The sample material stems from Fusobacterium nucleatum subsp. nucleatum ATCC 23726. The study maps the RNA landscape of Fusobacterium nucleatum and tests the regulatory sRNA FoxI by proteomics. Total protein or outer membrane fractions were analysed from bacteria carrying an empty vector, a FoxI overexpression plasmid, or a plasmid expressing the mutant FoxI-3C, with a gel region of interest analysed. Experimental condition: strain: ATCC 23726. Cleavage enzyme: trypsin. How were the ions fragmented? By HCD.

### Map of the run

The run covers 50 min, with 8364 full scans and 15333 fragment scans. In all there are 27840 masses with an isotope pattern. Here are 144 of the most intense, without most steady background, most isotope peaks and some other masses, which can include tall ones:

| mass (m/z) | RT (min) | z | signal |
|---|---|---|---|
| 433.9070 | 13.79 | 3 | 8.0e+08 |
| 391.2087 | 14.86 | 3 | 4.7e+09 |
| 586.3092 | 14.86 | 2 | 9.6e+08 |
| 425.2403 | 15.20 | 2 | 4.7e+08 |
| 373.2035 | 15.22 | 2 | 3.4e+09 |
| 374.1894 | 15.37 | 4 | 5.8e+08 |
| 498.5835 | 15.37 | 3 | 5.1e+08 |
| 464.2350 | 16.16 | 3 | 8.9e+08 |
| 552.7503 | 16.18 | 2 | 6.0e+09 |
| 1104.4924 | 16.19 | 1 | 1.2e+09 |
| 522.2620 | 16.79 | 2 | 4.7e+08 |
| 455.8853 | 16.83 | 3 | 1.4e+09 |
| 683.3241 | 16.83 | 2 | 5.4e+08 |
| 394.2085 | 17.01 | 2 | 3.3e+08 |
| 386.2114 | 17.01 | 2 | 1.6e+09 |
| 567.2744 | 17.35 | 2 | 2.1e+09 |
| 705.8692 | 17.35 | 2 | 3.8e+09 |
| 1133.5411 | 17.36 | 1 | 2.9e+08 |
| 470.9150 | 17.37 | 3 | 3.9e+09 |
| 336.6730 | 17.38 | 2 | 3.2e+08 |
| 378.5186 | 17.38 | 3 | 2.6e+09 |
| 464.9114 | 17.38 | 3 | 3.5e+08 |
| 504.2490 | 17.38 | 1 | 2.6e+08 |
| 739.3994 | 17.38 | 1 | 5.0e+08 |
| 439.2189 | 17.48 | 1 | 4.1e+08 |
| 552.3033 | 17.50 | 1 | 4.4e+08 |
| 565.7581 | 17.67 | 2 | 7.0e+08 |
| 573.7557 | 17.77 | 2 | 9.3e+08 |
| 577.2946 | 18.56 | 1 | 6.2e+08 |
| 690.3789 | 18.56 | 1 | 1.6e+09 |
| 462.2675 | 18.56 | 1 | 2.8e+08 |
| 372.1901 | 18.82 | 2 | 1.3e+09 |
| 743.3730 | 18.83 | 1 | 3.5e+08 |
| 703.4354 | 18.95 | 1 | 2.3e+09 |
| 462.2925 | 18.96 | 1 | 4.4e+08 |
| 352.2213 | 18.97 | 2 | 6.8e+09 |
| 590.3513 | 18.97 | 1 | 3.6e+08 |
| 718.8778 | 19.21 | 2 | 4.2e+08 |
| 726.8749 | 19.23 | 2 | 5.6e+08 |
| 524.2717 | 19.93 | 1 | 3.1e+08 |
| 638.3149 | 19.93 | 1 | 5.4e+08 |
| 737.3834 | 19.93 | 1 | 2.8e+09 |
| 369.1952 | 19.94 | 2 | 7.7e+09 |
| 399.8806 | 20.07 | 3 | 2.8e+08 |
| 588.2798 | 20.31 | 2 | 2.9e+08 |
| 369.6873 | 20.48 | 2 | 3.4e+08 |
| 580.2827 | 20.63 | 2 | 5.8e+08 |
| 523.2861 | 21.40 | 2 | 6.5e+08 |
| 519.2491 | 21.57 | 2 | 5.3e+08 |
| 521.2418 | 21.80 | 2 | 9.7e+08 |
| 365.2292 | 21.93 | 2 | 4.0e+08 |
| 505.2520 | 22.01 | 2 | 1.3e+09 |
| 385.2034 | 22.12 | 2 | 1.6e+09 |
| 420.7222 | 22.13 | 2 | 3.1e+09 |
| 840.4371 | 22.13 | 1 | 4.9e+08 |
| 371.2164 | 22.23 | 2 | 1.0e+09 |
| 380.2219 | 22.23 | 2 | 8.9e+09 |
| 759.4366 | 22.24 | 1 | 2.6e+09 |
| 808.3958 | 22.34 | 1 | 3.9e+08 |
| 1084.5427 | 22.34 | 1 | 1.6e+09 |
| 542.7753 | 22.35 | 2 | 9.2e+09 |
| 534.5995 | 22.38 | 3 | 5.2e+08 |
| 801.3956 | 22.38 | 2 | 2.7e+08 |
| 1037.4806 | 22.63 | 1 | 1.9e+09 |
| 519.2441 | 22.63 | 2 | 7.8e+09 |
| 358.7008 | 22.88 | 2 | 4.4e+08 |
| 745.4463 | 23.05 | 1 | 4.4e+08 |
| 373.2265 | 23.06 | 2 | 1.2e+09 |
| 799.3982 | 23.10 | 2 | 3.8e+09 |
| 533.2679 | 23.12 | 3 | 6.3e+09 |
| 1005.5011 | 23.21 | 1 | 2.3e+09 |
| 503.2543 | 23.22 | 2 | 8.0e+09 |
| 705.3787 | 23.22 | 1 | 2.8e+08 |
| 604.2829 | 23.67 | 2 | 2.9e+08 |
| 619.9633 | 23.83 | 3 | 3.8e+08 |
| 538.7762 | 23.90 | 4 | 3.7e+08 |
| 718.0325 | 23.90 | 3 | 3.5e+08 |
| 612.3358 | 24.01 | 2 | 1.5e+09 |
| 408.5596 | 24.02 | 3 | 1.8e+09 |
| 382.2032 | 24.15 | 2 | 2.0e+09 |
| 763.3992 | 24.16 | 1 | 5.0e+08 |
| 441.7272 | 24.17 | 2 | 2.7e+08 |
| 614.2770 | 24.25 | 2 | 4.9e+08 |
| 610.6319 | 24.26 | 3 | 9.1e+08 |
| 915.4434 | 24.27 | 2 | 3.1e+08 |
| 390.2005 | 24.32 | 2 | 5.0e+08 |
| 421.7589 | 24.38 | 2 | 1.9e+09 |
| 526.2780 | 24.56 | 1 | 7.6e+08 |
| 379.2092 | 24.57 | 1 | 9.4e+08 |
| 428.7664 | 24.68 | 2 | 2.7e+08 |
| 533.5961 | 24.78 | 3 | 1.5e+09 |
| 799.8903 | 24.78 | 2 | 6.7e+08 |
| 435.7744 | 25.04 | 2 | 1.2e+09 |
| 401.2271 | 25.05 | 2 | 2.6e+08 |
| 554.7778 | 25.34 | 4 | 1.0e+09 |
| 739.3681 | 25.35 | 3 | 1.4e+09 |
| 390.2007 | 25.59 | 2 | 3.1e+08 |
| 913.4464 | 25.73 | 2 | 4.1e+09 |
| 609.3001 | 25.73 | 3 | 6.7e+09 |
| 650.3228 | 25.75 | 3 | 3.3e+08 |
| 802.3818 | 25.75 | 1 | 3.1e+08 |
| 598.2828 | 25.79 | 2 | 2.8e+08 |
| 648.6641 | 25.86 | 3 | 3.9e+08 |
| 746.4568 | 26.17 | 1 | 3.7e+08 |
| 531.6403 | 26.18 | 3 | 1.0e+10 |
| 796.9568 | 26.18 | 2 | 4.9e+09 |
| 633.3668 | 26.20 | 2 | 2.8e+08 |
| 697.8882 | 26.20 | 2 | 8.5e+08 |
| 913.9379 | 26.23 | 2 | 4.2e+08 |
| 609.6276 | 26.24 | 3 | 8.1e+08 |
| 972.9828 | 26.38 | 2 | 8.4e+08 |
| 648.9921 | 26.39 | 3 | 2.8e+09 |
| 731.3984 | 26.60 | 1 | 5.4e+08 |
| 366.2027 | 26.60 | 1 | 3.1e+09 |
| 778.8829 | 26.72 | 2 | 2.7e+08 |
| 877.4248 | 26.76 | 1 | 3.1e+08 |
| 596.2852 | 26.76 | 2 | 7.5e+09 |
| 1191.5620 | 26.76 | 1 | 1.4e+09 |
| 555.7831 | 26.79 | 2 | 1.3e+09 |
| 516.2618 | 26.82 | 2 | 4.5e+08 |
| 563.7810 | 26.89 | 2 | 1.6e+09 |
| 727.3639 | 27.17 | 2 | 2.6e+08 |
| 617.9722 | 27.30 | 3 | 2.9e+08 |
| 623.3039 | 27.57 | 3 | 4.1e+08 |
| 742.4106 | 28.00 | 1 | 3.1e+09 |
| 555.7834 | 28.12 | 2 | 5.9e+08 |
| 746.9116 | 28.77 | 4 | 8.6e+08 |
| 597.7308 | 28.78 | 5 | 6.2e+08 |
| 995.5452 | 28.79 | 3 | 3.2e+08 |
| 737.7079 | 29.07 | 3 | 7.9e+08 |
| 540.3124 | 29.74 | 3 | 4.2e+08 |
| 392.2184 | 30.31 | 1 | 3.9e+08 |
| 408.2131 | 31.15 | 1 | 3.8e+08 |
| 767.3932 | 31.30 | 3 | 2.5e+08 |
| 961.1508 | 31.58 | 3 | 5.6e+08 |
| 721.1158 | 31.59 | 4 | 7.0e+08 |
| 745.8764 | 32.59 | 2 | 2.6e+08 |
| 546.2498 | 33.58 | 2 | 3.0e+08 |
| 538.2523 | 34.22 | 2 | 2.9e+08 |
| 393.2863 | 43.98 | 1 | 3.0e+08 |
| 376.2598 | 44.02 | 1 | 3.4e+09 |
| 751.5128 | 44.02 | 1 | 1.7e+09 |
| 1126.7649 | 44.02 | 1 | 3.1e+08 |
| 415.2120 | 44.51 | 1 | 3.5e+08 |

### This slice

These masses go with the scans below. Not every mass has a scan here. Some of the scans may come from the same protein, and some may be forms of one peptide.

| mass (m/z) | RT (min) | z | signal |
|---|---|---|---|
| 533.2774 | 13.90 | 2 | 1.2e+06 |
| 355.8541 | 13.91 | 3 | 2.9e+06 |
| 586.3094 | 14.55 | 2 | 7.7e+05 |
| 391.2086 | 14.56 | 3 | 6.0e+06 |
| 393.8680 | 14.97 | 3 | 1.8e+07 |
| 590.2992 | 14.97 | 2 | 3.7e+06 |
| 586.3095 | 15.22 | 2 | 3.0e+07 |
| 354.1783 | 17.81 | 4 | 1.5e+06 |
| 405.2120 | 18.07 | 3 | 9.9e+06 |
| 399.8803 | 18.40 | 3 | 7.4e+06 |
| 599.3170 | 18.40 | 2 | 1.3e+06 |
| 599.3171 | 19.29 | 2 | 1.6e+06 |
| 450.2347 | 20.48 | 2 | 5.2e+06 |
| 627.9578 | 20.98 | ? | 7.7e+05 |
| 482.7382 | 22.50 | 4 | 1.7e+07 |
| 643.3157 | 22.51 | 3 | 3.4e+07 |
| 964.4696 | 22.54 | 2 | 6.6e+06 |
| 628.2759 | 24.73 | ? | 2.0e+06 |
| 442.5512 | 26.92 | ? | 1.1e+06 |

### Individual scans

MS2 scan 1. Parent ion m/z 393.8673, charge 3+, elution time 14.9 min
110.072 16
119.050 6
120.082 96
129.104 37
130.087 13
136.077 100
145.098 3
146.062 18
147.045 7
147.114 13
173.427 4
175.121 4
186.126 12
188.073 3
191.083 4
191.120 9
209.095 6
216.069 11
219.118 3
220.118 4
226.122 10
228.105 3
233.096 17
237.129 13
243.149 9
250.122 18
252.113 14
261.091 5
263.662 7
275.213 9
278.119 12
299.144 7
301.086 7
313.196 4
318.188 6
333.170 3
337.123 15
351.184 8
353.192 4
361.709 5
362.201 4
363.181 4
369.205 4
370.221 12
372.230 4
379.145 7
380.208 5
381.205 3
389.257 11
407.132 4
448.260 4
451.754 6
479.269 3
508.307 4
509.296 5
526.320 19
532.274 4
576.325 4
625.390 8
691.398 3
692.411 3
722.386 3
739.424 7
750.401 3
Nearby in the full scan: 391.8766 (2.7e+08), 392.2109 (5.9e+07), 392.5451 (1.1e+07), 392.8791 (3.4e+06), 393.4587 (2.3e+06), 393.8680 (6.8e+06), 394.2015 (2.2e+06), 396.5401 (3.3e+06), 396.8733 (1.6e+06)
Call: NYYNVHNKK [almost certain]
Peak annotations: y1+ (147.114) | y2+ (275.213) | y3+ (389.257) | y4+ (526.320) | y4++ (263.662) | y5+ (625.390) | y5++ (313.196) | y6++ (370.221) | y7++ (451.754) | b2+ (278.119) | y1-H2O+ (129.104) | y1-NH3+ (130.087) | y3-NH3+ (372.230) | y4-H2O+ (508.307) | y4-NH3+ (509.296) | y6-NH3++ (361.709) | b2-NH3+ (261.091) | a2+ (250.122) | int. NVH (351.184) | int. HNK (380.208) | imm(H) (110.072) | imm(Y) (136.077)

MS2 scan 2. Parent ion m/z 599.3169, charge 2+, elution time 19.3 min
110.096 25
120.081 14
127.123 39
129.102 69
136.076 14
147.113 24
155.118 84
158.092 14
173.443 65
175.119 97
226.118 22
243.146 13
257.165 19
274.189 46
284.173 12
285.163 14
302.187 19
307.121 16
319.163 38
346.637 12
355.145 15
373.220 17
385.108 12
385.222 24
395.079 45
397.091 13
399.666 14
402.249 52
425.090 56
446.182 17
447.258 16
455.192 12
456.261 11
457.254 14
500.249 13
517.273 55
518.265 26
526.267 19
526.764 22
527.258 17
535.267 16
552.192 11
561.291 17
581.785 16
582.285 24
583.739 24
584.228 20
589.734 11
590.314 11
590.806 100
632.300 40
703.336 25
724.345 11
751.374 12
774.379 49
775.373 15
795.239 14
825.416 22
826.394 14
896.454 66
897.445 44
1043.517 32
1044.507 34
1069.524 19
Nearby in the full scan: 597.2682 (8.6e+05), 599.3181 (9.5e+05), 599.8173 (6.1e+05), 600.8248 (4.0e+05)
Call: (+26)-KFATYNKGDK [highly likely]
Peak annotations: y1+ (147.113) | y3+ (319.163) | y4+ (447.258) | y5+ (561.291) | y7+ (825.416) | y8+ (896.454) | y9+ (1043.517) | b1+ (155.118) | b2+ (302.187) | b3+ (373.220) | b6+ (751.374) | b9++ (526.267) | y1-H2O+ (129.102) | b2-H2O+ (284.173) | b2-NH3+ (285.163) | b4-H2O+ (456.261) | a1+ (127.123) | a2+ (274.189) | p-H2O++ (590.314) | p-NH3++ (590.806) | imm(F) (120.081) | imm(Y) (136.076) | b9++ isotope (526.764)

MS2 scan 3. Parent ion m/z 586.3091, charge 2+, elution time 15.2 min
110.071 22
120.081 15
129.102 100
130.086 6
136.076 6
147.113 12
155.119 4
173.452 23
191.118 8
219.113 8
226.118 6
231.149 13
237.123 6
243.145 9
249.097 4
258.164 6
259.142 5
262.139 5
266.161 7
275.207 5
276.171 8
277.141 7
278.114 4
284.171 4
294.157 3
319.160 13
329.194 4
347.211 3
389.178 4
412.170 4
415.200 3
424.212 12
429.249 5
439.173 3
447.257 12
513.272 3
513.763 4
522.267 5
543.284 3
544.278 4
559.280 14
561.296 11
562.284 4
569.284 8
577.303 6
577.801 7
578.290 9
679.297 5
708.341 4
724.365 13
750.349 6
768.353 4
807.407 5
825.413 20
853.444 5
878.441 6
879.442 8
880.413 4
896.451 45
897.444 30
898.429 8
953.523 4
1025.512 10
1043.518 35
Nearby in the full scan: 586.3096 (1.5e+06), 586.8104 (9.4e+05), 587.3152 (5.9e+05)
Relative to scan 2, this peptide measures about 26.02 Da lighter. Recurring here: scan 2's y1+, y3+, y4+, y5+, y7+, y8+ and y9+. Moved by the same mass: scan 2's b2+ to 276.171, b3+ to 347.211.
Call: KFATYNKGDK [almost certain]
Peak annotations: y1+ (147.113) | y2+ (262.139) | y3+ (319.160) | y4+ (447.257) | y5+ (561.296) | y6+ (724.365) | y7+ (825.413) | y8+ (896.451) | y9+ (1043.518) | y9++ (522.267) | b2+ (276.171) | b3+ (347.211) | b7+ (853.444) | b9+ (1025.512) | y1-H2O+ (129.102) | y1-NH3+ (130.086) | y4-H2O+ (429.249) | y5-H2O+ (543.284) | y5-NH3+ (544.278) | y7-H2O+ (807.407) | y8-H2O+ (878.441) | b2-H2O+ (258.164) | b2-NH3+ (259.142) | b3-H2O+ (329.194) | b6-NH3+ (708.341) | p-H2O++ (577.303) | p-NH3++ (577.801) | int. FA-CO (191.118) | int. FA (219.113) | int. NK (243.145) | int. YN (278.114) | imm(F) (120.081) | imm(Y) (136.076)

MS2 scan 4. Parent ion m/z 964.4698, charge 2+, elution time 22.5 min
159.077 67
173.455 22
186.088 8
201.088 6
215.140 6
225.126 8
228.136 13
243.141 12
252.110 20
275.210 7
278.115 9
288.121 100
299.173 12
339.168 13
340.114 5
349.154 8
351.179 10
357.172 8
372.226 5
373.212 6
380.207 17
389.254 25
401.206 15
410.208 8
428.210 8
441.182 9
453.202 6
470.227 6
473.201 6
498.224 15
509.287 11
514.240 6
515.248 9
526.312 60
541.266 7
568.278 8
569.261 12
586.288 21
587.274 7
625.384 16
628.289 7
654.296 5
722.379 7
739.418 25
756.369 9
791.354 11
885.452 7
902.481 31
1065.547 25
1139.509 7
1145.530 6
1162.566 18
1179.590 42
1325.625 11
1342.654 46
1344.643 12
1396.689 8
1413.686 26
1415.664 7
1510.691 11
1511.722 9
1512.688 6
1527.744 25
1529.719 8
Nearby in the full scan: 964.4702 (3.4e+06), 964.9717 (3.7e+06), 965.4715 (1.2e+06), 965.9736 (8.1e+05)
Compared with scan 1, this peptide measures about 748.34 Da heavier. The peaks in common include that scan's y2+, y3+, y4+ and y5+.
Call: SAELNAYNYYNVHNKK [almost certain]
Peak annotations: y2+ (275.210) | y3+ (389.254) | y4+ (526.312) | y5+ (625.384) | y6+ (739.418) | y7+ (902.481) | y8+ (1065.547) | y9+ (1179.590) | y10+ (1342.654) | y11+ (1413.686) | y12+ (1527.744) | b2+ (159.077) | b3+ (288.121) | b4+ (401.206) | b5+ (515.248) | b6+ (586.288) | y3-NH3+ (372.226) | y4-NH3+ (509.287) | y7-NH3+ (885.452) | y9-NH3+ (1162.566) | y10-NH3+ (1325.625) | y11-NH3+ (1396.689) | y12-NH3+ (1510.691) | b5-NH3+ (498.224) | b6-H2O+ (568.278) | b6-NH3+ (569.261) | a4+ (373.212) | int. NA (186.088) | int. AE (201.088) | int. LN (228.136) | int. HN (252.110) | int. YN (278.115) | int. LNA (299.173) | int. NAY (349.154) | int. NVH (351.179) | int. HNK (380.207) | int. YNY (441.182) | int. YNVH (514.240)

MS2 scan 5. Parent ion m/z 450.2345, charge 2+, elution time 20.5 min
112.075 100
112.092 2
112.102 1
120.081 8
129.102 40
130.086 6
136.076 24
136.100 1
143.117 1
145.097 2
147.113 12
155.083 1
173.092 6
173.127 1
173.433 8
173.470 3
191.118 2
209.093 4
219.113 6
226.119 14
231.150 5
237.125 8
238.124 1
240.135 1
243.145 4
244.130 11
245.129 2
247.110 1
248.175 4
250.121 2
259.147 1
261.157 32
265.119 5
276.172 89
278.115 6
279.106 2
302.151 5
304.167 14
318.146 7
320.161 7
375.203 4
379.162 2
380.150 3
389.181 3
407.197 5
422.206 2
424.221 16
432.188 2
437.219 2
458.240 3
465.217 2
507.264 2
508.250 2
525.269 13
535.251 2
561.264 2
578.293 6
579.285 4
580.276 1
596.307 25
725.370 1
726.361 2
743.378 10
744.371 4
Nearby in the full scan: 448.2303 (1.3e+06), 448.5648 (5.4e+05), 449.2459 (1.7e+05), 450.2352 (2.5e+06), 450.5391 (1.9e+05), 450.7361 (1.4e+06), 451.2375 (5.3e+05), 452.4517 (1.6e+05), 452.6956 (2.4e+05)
Call: K(fo)FATYNK [highly likely]
Peak annotations: y1+ (147.113) | y2+ (261.157) | y3+ (424.221) | y4+ (525.269) | y5+ (596.307) | y6+ (743.378) | b2+ (304.167) | b3+ (375.203) | b5++ (320.161) | y1-NH3+ (130.086) | y2-H2O+ (243.145) | y2-NH3+ (244.130) | y3-NH3+ (407.197) | y5-H2O+ (578.293) | y5-NH3+ (579.285) | y6-H2O+ (725.370) | b4-H2O+ (458.240) | a1+ (129.102) | a2+ (276.172) | int. AT-CO (145.097) | int. AT-H2O (155.083) | int. AT (173.092) | int. FA-CO (191.118) | int. FA (219.113) | int. TY-CO (237.125) | int. TY-H2O (247.110) | int. YN-CO (250.121) | int. TY (265.119) | int. YN (278.115) | int. TYN (379.162) | imm(F) (120.081) | imm(Y) (136.076)

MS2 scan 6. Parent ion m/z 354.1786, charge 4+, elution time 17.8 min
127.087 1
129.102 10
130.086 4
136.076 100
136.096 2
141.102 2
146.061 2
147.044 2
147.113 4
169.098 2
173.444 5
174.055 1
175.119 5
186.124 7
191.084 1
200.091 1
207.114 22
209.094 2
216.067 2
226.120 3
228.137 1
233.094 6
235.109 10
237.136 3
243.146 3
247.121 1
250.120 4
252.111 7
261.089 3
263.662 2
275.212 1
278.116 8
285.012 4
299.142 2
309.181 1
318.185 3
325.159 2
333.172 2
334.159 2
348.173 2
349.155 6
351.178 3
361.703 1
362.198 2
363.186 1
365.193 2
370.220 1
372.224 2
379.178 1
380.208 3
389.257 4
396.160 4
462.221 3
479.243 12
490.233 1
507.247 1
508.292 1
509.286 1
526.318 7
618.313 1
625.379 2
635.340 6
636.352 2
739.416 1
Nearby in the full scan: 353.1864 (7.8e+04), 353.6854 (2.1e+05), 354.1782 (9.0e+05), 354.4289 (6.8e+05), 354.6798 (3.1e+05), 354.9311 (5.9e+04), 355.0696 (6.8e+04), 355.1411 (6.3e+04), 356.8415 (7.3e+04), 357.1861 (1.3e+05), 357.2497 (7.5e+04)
Against scan 1, this peptide measures about 234.11 Da heavier. Recurring here: that scan's y1+, y2+, y3+, y4+, y4++, y5+ and y6++.
Call: AYNYYNVHNKK [almost certain]
Peak annotations: y1+ (147.113) | y2+ (275.212) | y3+ (389.257) | y4+ (526.318) | y4++ (263.662) | y5+ (625.379) | y6++ (370.220) | b2+ (235.109) | b3+ (349.155) | y1-H2O+ (129.102) | y1-NH3+ (130.086) | y3-NH3+ (372.224) | y4-NH3+ (509.286) | y6-NH3++ (361.703) | a2+ (207.114) | int. VH (237.136) | int. NK (243.146) | int. YN-CO (250.120) | int. HN (252.111) | int. YN (278.116) | int. HNK (380.208) | imm(Y) (136.076)

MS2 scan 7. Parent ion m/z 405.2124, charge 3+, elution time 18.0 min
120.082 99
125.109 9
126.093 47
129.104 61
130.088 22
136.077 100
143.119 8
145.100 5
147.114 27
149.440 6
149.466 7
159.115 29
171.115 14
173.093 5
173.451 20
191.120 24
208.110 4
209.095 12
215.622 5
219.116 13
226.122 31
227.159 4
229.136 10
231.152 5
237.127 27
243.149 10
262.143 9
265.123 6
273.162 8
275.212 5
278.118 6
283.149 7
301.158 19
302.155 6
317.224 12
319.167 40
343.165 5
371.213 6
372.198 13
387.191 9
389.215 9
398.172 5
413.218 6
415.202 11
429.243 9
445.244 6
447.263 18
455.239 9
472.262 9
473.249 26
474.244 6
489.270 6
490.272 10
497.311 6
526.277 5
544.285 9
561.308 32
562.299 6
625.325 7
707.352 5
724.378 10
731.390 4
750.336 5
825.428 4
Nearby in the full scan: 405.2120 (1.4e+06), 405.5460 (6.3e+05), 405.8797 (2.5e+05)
Relative to scan 3, this peptide measures about 42.01 Da heavier. Shared peaks include scan 3's y1+, y2+, y3+, y4+, y5+, y6+ and y7+.
Call: (ac)-KFATYNKGDK [highly likely]
Peak annotations: y1+ (147.114) | y2+ (262.143) | y3+ (319.167) | y4+ (447.263) | y5+ (561.308) | y6+ (724.378) | y7+ (825.428) | y7++ (413.218) | b1+ (171.115) | b4+ (490.272) | y1-H2O+ (129.104) | y1-NH3+ (130.088) | y4-NH3++ (215.622) | y5-NH3+ (544.285) | y6-NH3+ (707.352) | b2-NH3+ (301.158) | b3-H2O+ (371.213) | b3-NH3+ (372.198) | b4-H2O+ (472.262) | b4-NH3+ (473.249) | b4-NH3++ (237.127) | a1+ (143.119) | int. AT-CO (145.100) | int. AT (173.093) | int. FA-CO (191.120) | int. FA (219.116) | int. NK (243.149) | int. TY (265.123) | int. YN (278.118) | int. NKGD (415.202) | imm(F) (120.082) | imm(Y) (136.077)

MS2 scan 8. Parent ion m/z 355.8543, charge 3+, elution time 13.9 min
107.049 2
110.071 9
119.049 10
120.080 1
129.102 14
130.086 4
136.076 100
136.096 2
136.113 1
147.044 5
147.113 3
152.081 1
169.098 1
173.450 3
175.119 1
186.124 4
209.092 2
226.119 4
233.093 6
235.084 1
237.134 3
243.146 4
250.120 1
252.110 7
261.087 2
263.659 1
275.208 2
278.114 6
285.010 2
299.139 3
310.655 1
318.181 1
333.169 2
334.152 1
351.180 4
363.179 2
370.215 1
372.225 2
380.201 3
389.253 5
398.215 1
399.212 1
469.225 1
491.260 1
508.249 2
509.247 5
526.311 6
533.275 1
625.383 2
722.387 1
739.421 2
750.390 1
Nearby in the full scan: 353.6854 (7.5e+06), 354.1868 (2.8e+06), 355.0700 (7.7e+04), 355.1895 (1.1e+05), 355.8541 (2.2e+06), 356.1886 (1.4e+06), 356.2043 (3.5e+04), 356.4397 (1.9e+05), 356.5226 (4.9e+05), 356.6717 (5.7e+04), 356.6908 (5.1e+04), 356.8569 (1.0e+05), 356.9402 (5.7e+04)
Compared with scan 1, this peptide measures about 114.04 Da lighter. Recurring here: that scan's y1+, y2+, y3+, y4+, y4++, y5+ and y6++.
Call: YYNVHNKK [highly likely]
Peak annotations: y1+ (147.113) | y2+ (275.208) | y3+ (389.253) | y4+ (526.311) | y4++ (263.659) | y5+ (625.383) | y6+ (739.421) | y6++ (370.215) | y1-H2O+ (129.102) | y1-NH3+ (130.086) | y3-NH3+ (372.225) | y6-NH3+ (722.387) | a2+ (299.139) | p++ (533.275) | int. VH (237.134) | int. NK (243.146) | int. YN-CO (250.120) | int. HN (252.110) | int. YN (278.114) | int. NVH (351.180) | imm(H) (110.071) | imm(Y) (136.076)

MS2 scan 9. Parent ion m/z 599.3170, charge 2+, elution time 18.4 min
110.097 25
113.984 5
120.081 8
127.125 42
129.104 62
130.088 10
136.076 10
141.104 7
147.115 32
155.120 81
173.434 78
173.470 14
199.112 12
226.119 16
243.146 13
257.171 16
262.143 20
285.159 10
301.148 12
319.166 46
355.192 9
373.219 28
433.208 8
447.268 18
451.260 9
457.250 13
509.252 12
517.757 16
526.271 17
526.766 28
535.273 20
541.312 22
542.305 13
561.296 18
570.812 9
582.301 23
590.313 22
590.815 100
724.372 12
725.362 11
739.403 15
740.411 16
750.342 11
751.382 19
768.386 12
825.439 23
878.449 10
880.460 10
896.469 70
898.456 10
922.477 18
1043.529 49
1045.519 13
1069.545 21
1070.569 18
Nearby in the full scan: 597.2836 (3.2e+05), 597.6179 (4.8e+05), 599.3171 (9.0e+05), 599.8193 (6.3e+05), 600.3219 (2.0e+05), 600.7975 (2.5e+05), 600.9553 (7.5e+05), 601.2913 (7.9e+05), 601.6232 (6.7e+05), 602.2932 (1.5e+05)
The same precursor as scan 2. Recurring here: scan 2's b1+, b6+, b9++, y1+, y3+ and y9+.
Call: (+26)-KFATYNKGDK [highly likely]
Peak annotations: y1+ (147.115) | y2+ (262.143) | y3+ (319.166) | y6+ (724.372) | y9+ (1043.529) | b1+ (155.120) | b6+ (751.382) | b9++ (526.271) | y1-H2O+ (129.104) | y1-NH3+ (130.088) | y8-H2O+ (878.449) | b2-NH3+ (285.159) | b4-NH3+ (457.250) | b9-NH3++ (517.757) | a1+ (127.125) | p-H2O++ (590.313) | p-NH3++ (590.815) | imm(F) (120.081) | imm(Y) (136.076)

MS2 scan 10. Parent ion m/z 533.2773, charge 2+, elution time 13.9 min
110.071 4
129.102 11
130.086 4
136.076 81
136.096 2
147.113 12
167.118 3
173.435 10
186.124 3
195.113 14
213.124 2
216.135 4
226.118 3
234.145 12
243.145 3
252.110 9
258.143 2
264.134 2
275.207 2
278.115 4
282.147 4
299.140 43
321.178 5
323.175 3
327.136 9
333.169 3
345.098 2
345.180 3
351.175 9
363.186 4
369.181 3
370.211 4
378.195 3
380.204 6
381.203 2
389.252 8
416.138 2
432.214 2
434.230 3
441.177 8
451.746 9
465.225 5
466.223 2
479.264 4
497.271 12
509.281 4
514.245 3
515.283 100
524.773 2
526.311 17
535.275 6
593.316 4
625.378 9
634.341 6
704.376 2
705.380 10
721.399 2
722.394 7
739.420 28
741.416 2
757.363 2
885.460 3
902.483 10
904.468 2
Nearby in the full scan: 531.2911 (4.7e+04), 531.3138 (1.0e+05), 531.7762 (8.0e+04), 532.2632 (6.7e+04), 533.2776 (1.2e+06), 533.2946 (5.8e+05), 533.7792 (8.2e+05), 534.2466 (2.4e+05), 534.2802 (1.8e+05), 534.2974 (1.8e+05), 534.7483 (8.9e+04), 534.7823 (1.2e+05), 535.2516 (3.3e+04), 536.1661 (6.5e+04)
Same neutral mass as scan 8, at another charge and at about the same time. The peaks in common include scan 8's y1+, y2+, y3+, y4+, y5+, y6+ and y6++.
Call: YYNVHNKK [almost certain]
Peak annotations: y1+ (147.113) | y2+ (275.207) | y3+ (389.252) | y4+ (526.311) | y5+ (625.378) | y6+ (739.420) | y6++ (370.211) | y7+ (902.483) | y7++ (451.746) | b2+ (327.136) | b3+ (441.177) | y1-H2O+ (129.102) | y1-NH3+ (130.086) | y4-NH3+ (509.281) | y6-NH3+ (722.394) | y7-NH3+ (885.460) | a2+ (299.140) | int. NK (243.145) | int. HN (252.110) | int. YN (278.115) | int. NVH (351.175) | int. HNK (380.204) | imm(H) (110.071) | imm(Y) (136.076)

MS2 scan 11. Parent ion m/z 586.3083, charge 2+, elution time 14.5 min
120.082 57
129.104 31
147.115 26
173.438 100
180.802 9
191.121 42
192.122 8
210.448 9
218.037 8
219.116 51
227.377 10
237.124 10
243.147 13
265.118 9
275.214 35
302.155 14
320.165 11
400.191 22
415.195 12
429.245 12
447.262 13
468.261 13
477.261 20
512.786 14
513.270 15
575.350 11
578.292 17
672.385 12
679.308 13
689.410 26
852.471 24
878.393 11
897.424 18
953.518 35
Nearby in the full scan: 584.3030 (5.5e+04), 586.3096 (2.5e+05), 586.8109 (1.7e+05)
Call: FATYNKGDKK [almost certain]
Peak annotations: y1+ (147.115) | y2+ (275.214) | y4+ (447.262) | y6+ (689.410) | y7+ (852.471) | y8+ (953.518) | y8++ (477.261) | y9++ (512.786) | b2+ (219.116) | b3+ (320.165) | b8+ (897.424) | y1-H2O+ (129.104) | y8-H2O++ (468.261) | b3-H2O+ (302.155) | a2+ (191.121) | int. NK (243.147) | imm(F) (120.082) | a2+ isotope (192.122)

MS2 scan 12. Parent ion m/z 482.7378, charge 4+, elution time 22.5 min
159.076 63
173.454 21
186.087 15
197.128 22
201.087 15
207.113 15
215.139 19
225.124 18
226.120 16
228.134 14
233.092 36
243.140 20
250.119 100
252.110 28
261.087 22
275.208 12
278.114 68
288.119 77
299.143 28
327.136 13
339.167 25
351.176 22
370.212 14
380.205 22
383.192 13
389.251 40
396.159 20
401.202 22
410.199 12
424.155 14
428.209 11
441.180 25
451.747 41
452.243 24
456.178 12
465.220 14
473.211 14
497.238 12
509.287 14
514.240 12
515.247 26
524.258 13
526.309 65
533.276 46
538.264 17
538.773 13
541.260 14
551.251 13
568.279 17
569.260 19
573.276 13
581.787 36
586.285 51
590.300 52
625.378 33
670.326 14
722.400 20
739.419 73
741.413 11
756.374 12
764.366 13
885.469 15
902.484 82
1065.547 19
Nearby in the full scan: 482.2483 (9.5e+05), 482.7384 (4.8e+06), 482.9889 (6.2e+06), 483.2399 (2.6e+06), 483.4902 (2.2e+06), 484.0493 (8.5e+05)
Same neutral mass as scan 4, in a different charge state and at about the same time. Shared peaks include scan 4's b6+, y2+, y3+, y4+, y5+, y6+, y7+ and y8+.
Call: SAELNAYNYYNVHNKK [almost certain]
Peak annotations: y2+ (275.208) | y3+ (389.251) | y4+ (526.309) | y5+ (625.378) | y6+ (739.419) | y6++ (370.212) | y7+ (902.484) | y7++ (451.747) | y8+ (1065.547) | y8++ (533.276) | y9++ (590.300) | y12++ (764.366) | b2+ (159.076) | b3+ (288.119) | b4+ (401.202) | b5+ (515.247) | b6+ (586.285) | y4-NH3+ (509.287) | y6-NH3+ (722.400) | y9-NH3++ (581.787) | b4-H2O+ (383.192) | b5-H2O+ (497.238) | b6-H2O+ (568.279) | b6-NH3+ (569.260) | int. NA (186.087) | int. AE (201.087) | int. LN (228.134) | int. YN-CO (250.119) | int. HN (252.110) | int. YN (278.114) | int. YY (327.136) | int. NVH (351.176) | int. HNK (380.205) | int. YNY (441.180) | int. NVHN (465.220) | int. YNVH (514.240)

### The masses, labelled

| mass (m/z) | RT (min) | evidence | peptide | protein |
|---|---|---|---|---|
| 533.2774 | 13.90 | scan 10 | YYNVHNKK | Major outer membrane protein (D5RCR8) |
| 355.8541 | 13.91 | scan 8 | YYNVHNKK | Major outer membrane protein (D5RCR8) |
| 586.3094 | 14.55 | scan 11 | FATYNKGDKK | Major outer membrane protein (D5RCR8) |
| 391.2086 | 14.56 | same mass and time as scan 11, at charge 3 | FATYNKGDKK | Major outer membrane protein (D5RCR8) |
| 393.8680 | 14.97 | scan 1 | NYYNVHNKK | Major outer membrane protein (D5RCR8) |
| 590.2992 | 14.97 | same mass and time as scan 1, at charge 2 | NYYNVHNKK | Major outer membrane protein (D5RCR8) |
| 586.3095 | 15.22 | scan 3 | KFATYNKGDK | Major outer membrane protein (D5RCR8) |
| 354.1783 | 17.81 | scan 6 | AYNYYNVHNKK | Major outer membrane protein (D5RCR8) |
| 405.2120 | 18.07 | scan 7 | (ac)-KFATYNKGDK | Major outer membrane protein (D5RCR8) |
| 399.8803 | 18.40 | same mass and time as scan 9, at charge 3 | (+26)-KFATYNKGDK | Major outer membrane protein (D5RCR8) |
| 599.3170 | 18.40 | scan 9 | (+26)-KFATYNKGDK | Major outer membrane protein (D5RCR8) |
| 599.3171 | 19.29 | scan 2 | (+26)-KFATYNKGDK | Major outer membrane protein (D5RCR8) |
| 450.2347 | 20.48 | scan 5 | K(fo)FATYNK | Major outer membrane protein (D5RCR8) |
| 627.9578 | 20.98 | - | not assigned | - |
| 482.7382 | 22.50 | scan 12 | SAELNAYNYYNVHNKK | Major outer membrane protein (D5RCR8) |
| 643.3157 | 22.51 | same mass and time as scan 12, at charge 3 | SAELNAYNYYNVHNKK | Major outer membrane protein (D5RCR8) |
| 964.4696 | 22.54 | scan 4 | SAELNAYNYYNVHNKK | Major outer membrane protein (D5RCR8) |
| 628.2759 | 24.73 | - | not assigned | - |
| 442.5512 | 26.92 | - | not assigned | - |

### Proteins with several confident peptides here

- Scans 1, 2, 3, 4, 5, 6, 7, 8, 9, 10, 11 and 12: 7 peptides of Major outer membrane protein (HMPREF0397_1003, D5RCR8). These scans cover residues 235-260 of its 368 residues.